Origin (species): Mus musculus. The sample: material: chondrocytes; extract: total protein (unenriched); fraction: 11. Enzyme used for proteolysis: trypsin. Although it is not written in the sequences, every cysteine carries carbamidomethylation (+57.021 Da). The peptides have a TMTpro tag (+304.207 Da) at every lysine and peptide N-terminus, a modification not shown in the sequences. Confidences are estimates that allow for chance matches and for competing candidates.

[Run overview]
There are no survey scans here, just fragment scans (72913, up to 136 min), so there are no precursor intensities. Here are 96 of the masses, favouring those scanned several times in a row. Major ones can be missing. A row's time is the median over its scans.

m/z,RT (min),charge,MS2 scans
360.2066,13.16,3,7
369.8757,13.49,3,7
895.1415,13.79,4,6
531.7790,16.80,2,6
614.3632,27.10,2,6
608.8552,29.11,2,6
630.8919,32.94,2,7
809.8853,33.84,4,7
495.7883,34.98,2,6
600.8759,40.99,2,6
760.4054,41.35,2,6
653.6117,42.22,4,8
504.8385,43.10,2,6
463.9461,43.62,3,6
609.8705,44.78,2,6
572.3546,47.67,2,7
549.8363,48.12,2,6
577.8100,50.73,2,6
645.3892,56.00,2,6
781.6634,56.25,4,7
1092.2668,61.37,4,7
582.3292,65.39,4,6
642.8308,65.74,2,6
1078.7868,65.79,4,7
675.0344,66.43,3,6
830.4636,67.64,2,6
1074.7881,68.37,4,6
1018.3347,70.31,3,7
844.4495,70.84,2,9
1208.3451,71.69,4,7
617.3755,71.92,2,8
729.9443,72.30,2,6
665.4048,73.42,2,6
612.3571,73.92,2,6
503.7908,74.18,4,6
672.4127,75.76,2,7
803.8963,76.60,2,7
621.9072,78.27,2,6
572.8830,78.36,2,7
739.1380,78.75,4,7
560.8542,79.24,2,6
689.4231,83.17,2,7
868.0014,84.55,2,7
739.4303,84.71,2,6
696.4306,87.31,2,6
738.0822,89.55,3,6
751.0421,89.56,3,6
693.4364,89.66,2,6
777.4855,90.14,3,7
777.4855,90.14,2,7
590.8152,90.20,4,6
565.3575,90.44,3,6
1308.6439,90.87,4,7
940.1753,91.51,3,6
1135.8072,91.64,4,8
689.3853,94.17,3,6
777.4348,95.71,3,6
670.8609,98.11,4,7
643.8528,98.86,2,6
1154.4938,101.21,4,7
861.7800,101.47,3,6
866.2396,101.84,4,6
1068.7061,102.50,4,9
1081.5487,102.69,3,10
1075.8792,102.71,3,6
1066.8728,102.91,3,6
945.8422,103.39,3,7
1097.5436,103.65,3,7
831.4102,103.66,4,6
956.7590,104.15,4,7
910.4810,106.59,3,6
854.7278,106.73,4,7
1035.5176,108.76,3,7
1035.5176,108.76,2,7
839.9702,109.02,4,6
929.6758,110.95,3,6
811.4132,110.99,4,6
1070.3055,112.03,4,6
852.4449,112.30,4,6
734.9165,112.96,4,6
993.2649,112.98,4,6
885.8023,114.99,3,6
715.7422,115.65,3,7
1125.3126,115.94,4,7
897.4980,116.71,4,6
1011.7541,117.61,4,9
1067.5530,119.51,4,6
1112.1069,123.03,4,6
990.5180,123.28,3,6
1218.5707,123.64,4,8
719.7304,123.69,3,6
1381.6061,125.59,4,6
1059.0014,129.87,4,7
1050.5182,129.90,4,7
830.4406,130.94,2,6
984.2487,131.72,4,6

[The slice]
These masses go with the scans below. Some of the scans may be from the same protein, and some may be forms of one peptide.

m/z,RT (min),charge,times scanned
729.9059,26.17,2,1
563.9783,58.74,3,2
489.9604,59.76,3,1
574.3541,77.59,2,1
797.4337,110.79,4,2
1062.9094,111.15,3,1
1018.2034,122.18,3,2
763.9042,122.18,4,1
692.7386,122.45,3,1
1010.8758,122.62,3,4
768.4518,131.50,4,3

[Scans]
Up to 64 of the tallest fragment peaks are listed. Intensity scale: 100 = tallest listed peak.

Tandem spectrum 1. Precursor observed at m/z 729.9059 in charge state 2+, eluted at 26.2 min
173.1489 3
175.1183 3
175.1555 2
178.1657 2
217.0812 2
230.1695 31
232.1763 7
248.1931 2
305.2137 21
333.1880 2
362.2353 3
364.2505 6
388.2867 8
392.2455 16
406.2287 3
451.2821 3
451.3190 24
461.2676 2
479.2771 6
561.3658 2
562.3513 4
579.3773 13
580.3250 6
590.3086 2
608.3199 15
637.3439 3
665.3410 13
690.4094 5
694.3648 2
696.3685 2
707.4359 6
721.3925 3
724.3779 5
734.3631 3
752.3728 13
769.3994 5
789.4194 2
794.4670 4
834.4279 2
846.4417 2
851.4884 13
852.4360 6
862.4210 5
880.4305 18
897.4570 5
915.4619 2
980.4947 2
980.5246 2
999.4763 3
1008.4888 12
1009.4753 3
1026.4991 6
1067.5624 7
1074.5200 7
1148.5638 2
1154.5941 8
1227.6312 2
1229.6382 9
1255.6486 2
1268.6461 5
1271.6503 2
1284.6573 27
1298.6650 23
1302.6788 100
Fragment matches: [(451.3190, "y1"), (579.3773, "y2"), (707.4359, "y3"), (794.4670, "y4"), (851.4884, "y5"), (980.5246, "y6"), (1067.5624, "y7"), (392.2455, "b1"), (479.2771, "b2"), (608.3199, "b3"), (665.3410, "b4"), (752.3728, "b5"), (880.4305, "b6"), (1008.4888, "b7"), (561.3658, "y2-18"), (562.3513, "y2-17"), (690.4094, "y3-17"), (461.2676, "b2-18"), (590.3086, "b3-18"), (734.3631, "b5-18"), (862.4210, "b6-18"), (364.2505, "a1"), (451.2821, "a2"), (580.3250, "a3"), (637.3439, "a4"), (724.3779, "a5"), (852.4360, "a6"), (980.4947, "a7"), (721.3925, "parent-17^2"), (305.2137, "intact tag")]
Best hit: SSEGSQQK, 0.99
From: Copper-transporting ATPase 1 (Atp7a, Q64430)

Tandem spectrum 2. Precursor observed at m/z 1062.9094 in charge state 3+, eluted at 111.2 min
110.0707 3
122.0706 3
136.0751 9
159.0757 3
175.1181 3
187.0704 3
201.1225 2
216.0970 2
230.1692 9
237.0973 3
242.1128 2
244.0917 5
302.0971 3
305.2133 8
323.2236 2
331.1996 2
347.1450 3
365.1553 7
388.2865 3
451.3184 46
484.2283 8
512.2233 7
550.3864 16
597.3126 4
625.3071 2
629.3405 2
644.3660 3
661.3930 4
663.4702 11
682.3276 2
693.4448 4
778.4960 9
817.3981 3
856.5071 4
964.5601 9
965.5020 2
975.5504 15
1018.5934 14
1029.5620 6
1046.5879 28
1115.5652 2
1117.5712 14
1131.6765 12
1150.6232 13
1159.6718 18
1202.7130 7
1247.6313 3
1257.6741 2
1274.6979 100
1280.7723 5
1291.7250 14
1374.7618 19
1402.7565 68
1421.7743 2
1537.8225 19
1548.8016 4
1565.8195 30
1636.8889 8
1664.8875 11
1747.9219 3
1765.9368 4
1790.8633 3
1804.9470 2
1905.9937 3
Fragment matches: [(451.3184, "y1"), (550.3864, "y2"), (663.4702, "y3"), (778.4960, "y4"), (964.5601, "y6"), (1150.6232, "y8"), (1421.7743, "y11"), (661.3930, "b3"), (331.1996, "b3^2"), (975.5504, "b6"), (1046.5879, "b7"), (1159.6718, "b8"), (1274.6979, "b9"), (1402.7565, "b10"), (1565.8195, "b11"), (1664.8875, "b12"), (1765.9368, "b13"), (644.3660, "b3-17"), (1029.5620, "b7-17"), (1257.6741, "b9-17"), (629.3405, "b9-17^2"), (1548.8016, "b11-17"), (1747.9219, "b13-18"), (1804.9470, "b14-18"), (1905.9937, "b15-18"), (1018.5934, "a7"), (1131.6765, "a8"), (1374.7618, "a10"), (1537.8225, "a11"), (1636.8889, "a12"), (159.0757, "internal-TG"), (187.0704, "internal-GE"), (201.1225, "internal-IS"), (216.0970, "internal-DQ-28"), (244.0917, "internal-DQ"), (302.0971, "internal-GED"), (136.0751, "immonium Y"), (305.2133, "intact tag")]
Best hit: RAEISNAIDQYVTGTIGEGEDLVK, 0.99
From: Bifunctional purine biosynthesis protein ATIC (Atic, Q9CWJ9)

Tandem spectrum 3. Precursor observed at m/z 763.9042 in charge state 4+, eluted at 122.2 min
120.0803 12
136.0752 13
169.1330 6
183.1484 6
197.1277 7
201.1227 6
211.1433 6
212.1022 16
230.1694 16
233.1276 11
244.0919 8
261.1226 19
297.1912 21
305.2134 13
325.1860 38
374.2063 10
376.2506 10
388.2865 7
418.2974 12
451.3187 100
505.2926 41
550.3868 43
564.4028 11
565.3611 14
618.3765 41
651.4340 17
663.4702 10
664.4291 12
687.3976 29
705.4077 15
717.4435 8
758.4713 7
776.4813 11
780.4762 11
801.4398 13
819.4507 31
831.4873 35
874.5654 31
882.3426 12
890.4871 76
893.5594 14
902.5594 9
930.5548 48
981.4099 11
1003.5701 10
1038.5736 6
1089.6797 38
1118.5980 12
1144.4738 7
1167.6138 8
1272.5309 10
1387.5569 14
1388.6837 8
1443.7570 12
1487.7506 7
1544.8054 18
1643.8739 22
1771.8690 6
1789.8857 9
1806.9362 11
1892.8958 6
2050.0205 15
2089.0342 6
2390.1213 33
Relative to scan 2, the neutral mass is about 134.12 Da lighter. Shared peaks include that scan's y1, y2 and y3.
Fragment matches: [(451.3187, "y1"), (550.3868, "y2"), (663.4702, "y3"), (1443.7570, "y11"), (1544.8054, "y12"), (1643.8739, "y13"), (1806.9362, "y14"), (2050.0205, "y16"), (376.2506, "b1"), (505.2926, "b2"), (618.3765, "b3"), (705.4077, "b4"), (819.4507, "b5"), (890.4871, "b6"), (1003.5701, "b7"), (1118.5980, "b8"), (2089.0342, "b17"), (2390.1213, "b20"), (687.3976, "b4-18"), (801.4398, "b5-18"), (201.1227, "internal-IS"), (244.0919, "internal-DQ"), (136.0752, "immonium Y"), (305.2134, "intact tag")]
Best hit: AEISNAIDQYVTGTIGEGEDLVK with a sodium ion in place of a proton (+21.982 Da); the site is not settled, 0.90
From: Bifunctional purine biosynthesis protein ATIC (Atic, Q9CWJ9)

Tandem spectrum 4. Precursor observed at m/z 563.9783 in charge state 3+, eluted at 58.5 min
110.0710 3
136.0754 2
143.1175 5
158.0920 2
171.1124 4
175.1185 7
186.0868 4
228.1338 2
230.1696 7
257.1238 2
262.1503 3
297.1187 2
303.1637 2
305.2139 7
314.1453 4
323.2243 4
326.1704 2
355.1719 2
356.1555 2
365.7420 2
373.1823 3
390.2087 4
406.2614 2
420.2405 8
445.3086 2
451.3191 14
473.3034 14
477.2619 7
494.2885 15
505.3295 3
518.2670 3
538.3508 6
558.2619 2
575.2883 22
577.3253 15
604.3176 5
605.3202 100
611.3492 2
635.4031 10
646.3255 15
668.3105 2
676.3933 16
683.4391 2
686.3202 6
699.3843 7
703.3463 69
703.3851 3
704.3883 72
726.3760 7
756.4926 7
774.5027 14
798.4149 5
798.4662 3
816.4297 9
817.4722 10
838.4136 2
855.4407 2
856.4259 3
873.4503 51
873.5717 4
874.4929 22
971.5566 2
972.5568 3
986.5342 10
Fragment matches: [(175.1185, "y1"), (262.1503, "y2"), (390.2087, "y3"), (518.2670, "y4"), (575.2883, "y5"), (646.3255, "y6"), (703.3463, "y7"), (816.4297, "y8"), (873.4503, "y9"), (986.5342, "y10"), (420.2405, "b1"), (477.2619, "b2"), (605.3202, "b3"), (704.3883, "b4"), (817.4722, "b5"), (874.4929, "b6"), (158.0920, "y1-17"), (373.1823, "y3-17"), (558.2619, "y5-17"), (686.3202, "y7-17"), (798.4149, "y8-18"), (855.4407, "y9-18"), (856.4259, "y9-17"), (577.3253, "a3"), (676.3933, "a4"), (143.1175, "internal-IG-28"), (171.1124, "internal-IG"), (186.0868, "internal-GQ"), (228.1338, "internal-QV"), (257.1238, "internal-QQ"), (314.1453, "internal-GQQ"), (305.2139, "intact tag")]
Best hit: DGQVIGIGAGQQSR, 0.99
From: Bifunctional purine biosynthesis protein ATIC (Atic, Q9CWJ9)

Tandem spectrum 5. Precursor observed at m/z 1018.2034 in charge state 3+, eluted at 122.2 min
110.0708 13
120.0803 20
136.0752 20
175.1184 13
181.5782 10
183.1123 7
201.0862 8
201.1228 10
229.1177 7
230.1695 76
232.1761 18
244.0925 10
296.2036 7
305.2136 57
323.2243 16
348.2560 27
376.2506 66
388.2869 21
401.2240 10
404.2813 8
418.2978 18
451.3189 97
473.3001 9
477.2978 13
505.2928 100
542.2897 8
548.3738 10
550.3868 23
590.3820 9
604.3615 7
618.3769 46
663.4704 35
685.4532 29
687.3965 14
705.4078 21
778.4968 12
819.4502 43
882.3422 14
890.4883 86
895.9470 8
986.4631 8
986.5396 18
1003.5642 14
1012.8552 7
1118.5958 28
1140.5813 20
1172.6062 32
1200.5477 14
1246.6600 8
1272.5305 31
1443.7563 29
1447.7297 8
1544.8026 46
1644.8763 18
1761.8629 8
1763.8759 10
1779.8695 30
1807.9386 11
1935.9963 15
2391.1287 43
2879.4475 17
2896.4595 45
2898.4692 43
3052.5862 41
The same neutral mass as scan 3, in a different charge state and at about the same time. A modification may sit on another residue here, which would move the fragments between the two sites. Recurring here: scan 3's b6, b7, b8, y1, y2, y3, y11 and y12.
Fragment matches: [(451.3189, "y1"), (550.3868, "y2"), (663.4704, "y3"), (778.4968, "y4"), (986.5396, "y6"), (1172.6062, "y8"), (1443.7563, "y11"), (1544.8026, "y12"), (376.2506, "b1"), (505.2928, "b2"), (618.3769, "b3"), (705.4078, "b4"), (819.4502, "b5"), (890.4883, "b6"), (1003.5642, "b7"), (1118.5958, "b8"), (1246.6600, "b9"), (687.3965, "b4-18"), (348.2560, "a1"), (477.2978, "a2"), (590.3820, "a3"), (3052.5862, "parent"), (183.1123, "internal-IS-18"), (201.1228, "internal-IS"), (229.1177, "internal-ID"), (244.0925, "internal-DQ"), (136.0752, "immonium Y"), (305.2136, "intact tag")]
Best hit: AEISNAIDQYVTGTIGEGEDLVK and a sodium ion in place of a proton (+21.982 Da), position not fixed by the fragments, 0.90
From: Bifunctional purine biosynthesis protein ATIC (Atic, Q9CWJ9)

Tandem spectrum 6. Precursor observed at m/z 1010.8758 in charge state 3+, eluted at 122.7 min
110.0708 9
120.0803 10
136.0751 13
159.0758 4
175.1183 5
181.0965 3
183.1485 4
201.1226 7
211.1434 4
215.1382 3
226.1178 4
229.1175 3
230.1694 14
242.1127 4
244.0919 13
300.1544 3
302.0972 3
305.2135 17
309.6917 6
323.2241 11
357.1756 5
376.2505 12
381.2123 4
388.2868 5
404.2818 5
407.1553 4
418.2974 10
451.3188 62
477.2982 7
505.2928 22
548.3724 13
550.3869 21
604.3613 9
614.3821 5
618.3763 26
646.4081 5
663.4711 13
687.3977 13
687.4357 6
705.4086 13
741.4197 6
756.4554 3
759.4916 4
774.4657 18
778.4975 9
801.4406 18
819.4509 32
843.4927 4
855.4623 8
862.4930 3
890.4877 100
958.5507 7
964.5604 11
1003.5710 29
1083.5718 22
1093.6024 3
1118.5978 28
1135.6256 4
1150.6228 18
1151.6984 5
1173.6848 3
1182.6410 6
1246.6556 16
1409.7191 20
Against scan 3, the neutral mass is about 21.98 Da lighter. Recurring here: that scan's b4, b5, b6, b7, b8, y1, y2 and y3.
Fragment matches: [(451.3188, "y1"), (550.3869, "y2"), (663.4711, "y3"), (778.4975, "y4"), (964.5604, "y6"), (1093.6024, "y7"), (1150.6228, "y8"), (376.2505, "b1"), (505.2928, "b2"), (618.3763, "b3"), (705.4086, "b4"), (819.4509, "b5"), (890.4877, "b6"), (1003.5710, "b7"), (1118.5978, "b8"), (1246.6556, "b9"), (1409.7191, "b10"), (687.3977, "b4-18"), (801.4406, "b5-18"), (477.2982, "a2"), (862.4930, "a6"), (159.0758, "internal-TG"), (201.1226, "internal-IS"), (215.1382, "internal-TI"), (229.1175, "internal-ID"), (244.0919, "internal-DQ"), (300.1544, "internal-AID"), (302.0972, "internal-GED"), (357.1756, "internal-IDQ"), (407.1553, "internal-DQY"), (136.0751, "immonium Y"), (305.2135, "intact tag")]
Best hit: AEISNAIDQYVTGTIGEGEDLVK, 0.99
From: Bifunctional purine biosynthesis protein ATIC (Atic, Q9CWJ9)

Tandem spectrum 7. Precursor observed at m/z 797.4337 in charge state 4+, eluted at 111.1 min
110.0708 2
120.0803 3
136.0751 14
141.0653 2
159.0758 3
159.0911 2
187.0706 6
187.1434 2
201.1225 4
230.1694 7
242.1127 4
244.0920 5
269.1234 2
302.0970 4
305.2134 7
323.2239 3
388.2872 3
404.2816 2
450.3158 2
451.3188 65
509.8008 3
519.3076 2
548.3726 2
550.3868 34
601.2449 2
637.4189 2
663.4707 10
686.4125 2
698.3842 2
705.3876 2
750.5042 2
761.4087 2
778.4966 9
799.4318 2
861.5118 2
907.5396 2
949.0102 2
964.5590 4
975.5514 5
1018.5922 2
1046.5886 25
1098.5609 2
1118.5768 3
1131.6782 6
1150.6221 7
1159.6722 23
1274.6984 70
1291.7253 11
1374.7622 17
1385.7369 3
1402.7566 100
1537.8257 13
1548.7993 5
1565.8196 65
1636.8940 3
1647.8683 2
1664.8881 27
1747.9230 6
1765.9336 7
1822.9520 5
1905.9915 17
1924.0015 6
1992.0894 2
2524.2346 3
Same neutral mass as scan 2, at another charge and at about the same time. Recurring here: that scan's b12, b13, y1, y2, y3, y4, y6 and y8.
Fragment matches: [(451.3188, "y1"), (550.3868, "y2"), (663.4707, "y3"), (778.4966, "y4"), (907.5396, "y5"), (964.5590, "y6"), (1150.6221, "y8"), (861.5118, "b5"), (975.5514, "b6"), (1046.5886, "b7"), (1159.6722, "b8"), (1274.6984, "b9"), (1402.7566, "b10"), (1565.8196, "b11"), (1664.8881, "b12"), (1765.9336, "b13"), (1822.9520, "b14"), (1924.0015, "b15"), (2524.2346, "b21"), (1385.7369, "b10-17"), (1548.7993, "b11-17"), (1647.8683, "b12-17"), (1747.9230, "b13-18"), (1905.9915, "b15-18"), (1018.5922, "a7"), (1131.6782, "a8"), (1374.7622, "a10"), (1537.8257, "a11"), (1636.8940, "a12"), (141.0653, "internal-TG-18"), (159.0758, "internal-TG"), (187.0706, "internal-GE"), (201.1225, "internal-IS"), (244.0920, "internal-DQ"), (302.0970, "internal-GED"), (136.0751, "immonium Y"), (305.2134, "intact tag")]
Best hit: RAEISNAIDQYVTGTIGEGEDLVK, 0.99
From: Bifunctional purine biosynthesis protein ATIC (Atic, Q9CWJ9)

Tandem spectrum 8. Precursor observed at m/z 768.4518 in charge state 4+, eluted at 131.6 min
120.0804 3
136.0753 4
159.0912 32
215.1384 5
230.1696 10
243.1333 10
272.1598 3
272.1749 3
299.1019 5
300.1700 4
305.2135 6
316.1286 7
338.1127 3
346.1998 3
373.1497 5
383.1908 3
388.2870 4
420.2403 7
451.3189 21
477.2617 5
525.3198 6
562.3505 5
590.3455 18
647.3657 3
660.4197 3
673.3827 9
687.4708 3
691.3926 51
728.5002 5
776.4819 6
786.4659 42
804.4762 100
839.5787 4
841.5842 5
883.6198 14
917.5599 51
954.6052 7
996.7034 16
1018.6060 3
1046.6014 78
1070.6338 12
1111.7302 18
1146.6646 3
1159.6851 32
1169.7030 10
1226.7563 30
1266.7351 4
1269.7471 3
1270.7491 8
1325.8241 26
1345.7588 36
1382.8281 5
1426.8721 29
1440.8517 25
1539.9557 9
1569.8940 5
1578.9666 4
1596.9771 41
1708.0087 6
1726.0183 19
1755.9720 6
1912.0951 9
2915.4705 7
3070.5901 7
Fragment matches: [(451.3189, "y1"), (883.6198, "y2"), (996.7034, "y3"), (1111.7302, "y4"), (1226.7563, "y5"), (1325.8241, "y6"), (1426.8721, "y7"), (1539.9557, "y8"), (1596.9771, "y9"), (1726.0183, "y10"), (1912.0951, "y11"), (420.2403, "b1"), (477.2617, "b2"), (590.3455, "b3"), (691.3926, "b4"), (804.4762, "b5"), (917.5599, "b6"), (1046.6014, "b7"), (1159.6851, "b8"), (1345.7588, "b9"), (1578.9666, "y9-18"), (1708.0087, "y10-18"), (673.3827, "b4-18"), (786.4659, "b5-18"), (562.3505, "a3"), (776.4819, "a5"), (1018.6060, "a7"), (215.1384, "internal-LT"), (243.1333, "internal-IE"), (272.1598, "internal-GLT"), (272.1749, "internal-LW-28"), (300.1700, "internal-LW"), (316.1286, "internal-WE"), (373.1497, "internal-WEG"), (159.0912, "immonium W"), (305.2135, "intact tag")]
Best hit: N(deam)GLTLIELWEGLTVDDIKK, 0.99
From: Succinyl-CoA:3-ketoacid coenzyme A transferase 1, mitochondrial (Oxct1, Q9D0K2)

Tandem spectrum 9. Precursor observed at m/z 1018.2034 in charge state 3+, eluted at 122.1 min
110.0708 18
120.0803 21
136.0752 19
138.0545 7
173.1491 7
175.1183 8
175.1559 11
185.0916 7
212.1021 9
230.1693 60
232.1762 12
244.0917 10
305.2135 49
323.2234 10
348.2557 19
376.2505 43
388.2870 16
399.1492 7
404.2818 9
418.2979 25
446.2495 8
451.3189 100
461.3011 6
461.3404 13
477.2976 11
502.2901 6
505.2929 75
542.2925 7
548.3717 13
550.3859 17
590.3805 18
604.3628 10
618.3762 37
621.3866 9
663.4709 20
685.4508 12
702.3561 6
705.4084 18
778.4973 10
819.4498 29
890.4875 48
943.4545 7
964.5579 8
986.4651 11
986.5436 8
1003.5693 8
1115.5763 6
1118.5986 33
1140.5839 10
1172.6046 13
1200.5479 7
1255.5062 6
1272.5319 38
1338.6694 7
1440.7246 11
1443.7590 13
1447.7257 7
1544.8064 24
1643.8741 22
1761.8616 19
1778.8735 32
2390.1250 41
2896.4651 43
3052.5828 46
Same precursor as scan 5 and at about the same time. A modification may sit on another residue here, which would move the fragments between the two sites. Shared peaks include scan 5's b8, y1, y2, y3, y4, y8, y11 and y12.
Fragment matches: [(451.3189, "y1"), (550.3859, "y2"), (663.4709, "y3"), (778.4973, "y4"), (964.5579, "y6"), (1115.5763, "y7"), (1172.6046, "y8"), (1443.7590, "y11"), (1544.8064, "y12"), (1643.8741, "y13"), (376.2505, "b1"), (505.2929, "b2"), (618.3762, "b3"), (705.4084, "b4"), (819.4498, "b5"), (890.4875, "b6"), (1003.5693, "b7"), (1118.5986, "b8"), (2390.1250, "b20"), (986.5436, "b7-17"), (348.2557, "a1"), (477.2976, "a2"), (590.3805, "a3"), (3052.5828, "parent"), (244.0917, "internal-DQ"), (136.0752, "immonium Y"), (305.2135, "intact tag")]
Best hit: AEISNAIDQYVTGTIGEGEDLVK plus a sodium ion in place of a proton (+21.982 Da), site not determined, 0.90
From: Bifunctional purine biosynthesis protein ATIC (Atic, Q9CWJ9)

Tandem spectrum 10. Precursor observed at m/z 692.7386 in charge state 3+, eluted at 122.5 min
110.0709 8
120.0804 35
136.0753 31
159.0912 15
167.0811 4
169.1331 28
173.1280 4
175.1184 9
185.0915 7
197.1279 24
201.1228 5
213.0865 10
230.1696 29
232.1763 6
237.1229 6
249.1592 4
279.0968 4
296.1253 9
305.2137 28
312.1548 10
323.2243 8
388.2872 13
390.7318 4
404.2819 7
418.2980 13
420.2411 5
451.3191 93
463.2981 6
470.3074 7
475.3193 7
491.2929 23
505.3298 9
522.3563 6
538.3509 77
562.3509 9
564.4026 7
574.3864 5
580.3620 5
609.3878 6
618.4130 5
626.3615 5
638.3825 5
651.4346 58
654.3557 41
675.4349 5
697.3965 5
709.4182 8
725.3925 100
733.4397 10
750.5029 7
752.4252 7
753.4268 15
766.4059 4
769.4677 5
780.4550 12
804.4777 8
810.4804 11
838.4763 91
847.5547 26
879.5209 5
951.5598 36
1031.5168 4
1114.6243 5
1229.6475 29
Fragment matches: [(451.3191, "y1"), (538.3509, "y2"), (651.4346, "y3"), (750.5029, "y4"), (847.5547, "y5"), (491.2929, "b1"), (654.3557, "b2"), (725.3925, "b3"), (838.4763, "b4"), (951.5598, "b5"), (1114.6243, "b6"), (1229.6475, "b7"), (463.2981, "a1"), (626.3615, "a2"), (697.3965, "a3"), (810.4804, "a4"), (169.1331, "internal-PV-28"), (173.1280, "internal-IS-28"), (185.0915, "internal-DP-28"), (197.1279, "internal-PV"), (201.1228, "internal-IS"), (213.0865, "internal-DP"), (279.0968, "internal-YD"), (312.1548, "internal-DPV"), (136.0753, "immonium Y"), (159.0912, "immonium W"), (305.2137, "intact tag")]
Best hit: WYALLYDPVISK, 0.99
From: Microspherule protein 1 (Mcrs1, Q99L90)

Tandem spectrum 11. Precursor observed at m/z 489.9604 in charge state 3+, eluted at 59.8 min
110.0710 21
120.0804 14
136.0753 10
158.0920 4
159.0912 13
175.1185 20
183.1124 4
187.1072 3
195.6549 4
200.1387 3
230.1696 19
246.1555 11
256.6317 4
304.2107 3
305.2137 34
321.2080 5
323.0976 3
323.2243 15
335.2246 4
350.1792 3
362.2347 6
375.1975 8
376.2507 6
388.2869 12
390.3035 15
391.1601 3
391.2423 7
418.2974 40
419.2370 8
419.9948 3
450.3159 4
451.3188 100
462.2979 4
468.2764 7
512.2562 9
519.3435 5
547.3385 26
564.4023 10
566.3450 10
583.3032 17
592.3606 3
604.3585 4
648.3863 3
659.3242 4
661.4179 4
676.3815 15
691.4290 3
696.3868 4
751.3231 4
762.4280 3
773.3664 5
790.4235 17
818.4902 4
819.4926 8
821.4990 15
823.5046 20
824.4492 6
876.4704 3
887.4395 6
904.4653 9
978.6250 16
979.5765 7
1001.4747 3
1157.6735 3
Fragment matches: [(451.3188, "y1"), (564.4023, "y2"), (418.2974, "b1"), (547.3385, "b2"), (676.3815, "b3"), (790.4235, "b4"), (904.4653, "b5"), (661.4179, "y3-17"), (887.4395, "b5-17"), (390.3035, "a1"), (519.3435, "a2"), (648.3863, "a3"), (762.4280, "a4"), (876.4704, "a5"), (305.2137, "intact tag")]
Best hit: IEENNIK, 0.90; alternatively LEENNLK, 0.05
The I/L forms fit the peaks equally well.
From: Copper-transporting ATPase 1 (Atp7a, Q64430) (or a close relative)

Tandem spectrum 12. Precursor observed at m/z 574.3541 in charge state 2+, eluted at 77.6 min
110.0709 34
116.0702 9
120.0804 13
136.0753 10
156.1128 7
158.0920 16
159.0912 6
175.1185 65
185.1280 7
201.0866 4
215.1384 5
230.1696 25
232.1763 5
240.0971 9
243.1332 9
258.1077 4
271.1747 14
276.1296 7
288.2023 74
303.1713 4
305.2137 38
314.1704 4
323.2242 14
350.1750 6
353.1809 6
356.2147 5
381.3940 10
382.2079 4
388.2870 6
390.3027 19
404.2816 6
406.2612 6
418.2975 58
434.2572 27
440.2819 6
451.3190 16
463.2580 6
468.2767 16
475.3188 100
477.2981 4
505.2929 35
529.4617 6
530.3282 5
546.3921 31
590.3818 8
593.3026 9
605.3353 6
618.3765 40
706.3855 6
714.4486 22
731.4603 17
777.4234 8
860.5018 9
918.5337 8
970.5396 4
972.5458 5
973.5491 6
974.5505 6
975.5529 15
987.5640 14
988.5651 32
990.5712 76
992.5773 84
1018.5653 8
Fragment matches: [(175.1185, "y1"), (288.2023, "y2"), (530.3282, "y4"), (714.4486, "y6"), (434.2572, "b1"), (505.2929, "b2"), (618.3765, "b3"), (731.4603, "b4"), (860.5018, "b5"), (158.0920, "y1-17"), (271.1747, "y2-17"), (406.2612, "a1"), (477.2981, "a2"), (590.3818, "a3"), (356.2147, "internal-IIE"), (305.2137, "intact tag")]
Best hit: EAIIELR, 0.98
From: RalA-binding protein 1 (Ralbp1, Q62172)

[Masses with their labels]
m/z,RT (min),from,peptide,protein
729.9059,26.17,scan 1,SSEGSQQK,Atp7a
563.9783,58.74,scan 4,DGQVIGIGAGQQSR,Atic
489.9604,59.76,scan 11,IEENNIK,Atp7a (or a close relative)
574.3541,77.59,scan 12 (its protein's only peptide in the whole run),EAIIELR,Ralbp1 (rests on one peptide)
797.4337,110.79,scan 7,RAEISNAIDQYVTGTIGEGEDLVK,Atic
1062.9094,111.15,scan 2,RAEISNAIDQYVTGTIGEGEDLVK,Atic
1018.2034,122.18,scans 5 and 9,AEISNAIDQYVTGTIGEGEDLVK + a sodium ion in place of a proton (+21.982 Da) (site open),Atic
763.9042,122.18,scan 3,AEISNAIDQYVTGTIGEGEDLVK + a sodium ion in place of a proton (+21.982 Da) (site open),Atic
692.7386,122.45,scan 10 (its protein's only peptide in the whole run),WYALLYDPVISK,Mcrs1 (rests on one peptide)
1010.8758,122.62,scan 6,AEISNAIDQYVTGTIGEGEDLVK,Atic
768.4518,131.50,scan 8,N(deam)GLTLIELWEGLTVDDIKK,Oxct1

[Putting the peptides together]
- Scans 1 and 11: 2 peptides of Copper-transporting ATPase 1 (Atp7a, Q64430). These scans cover residues 262-269 and 1128-1134 of its 1491 residues. 1 of the peptides could also come from a close relative.
- Scans 2, 3, 4, 5, 6, 7 and 9: 3 peptides of Bifunctional purine biosynthesis protein ATIC (Atic, Q9CWJ9). These scans cover residues 438-451 and 484-507 of its 592 residues.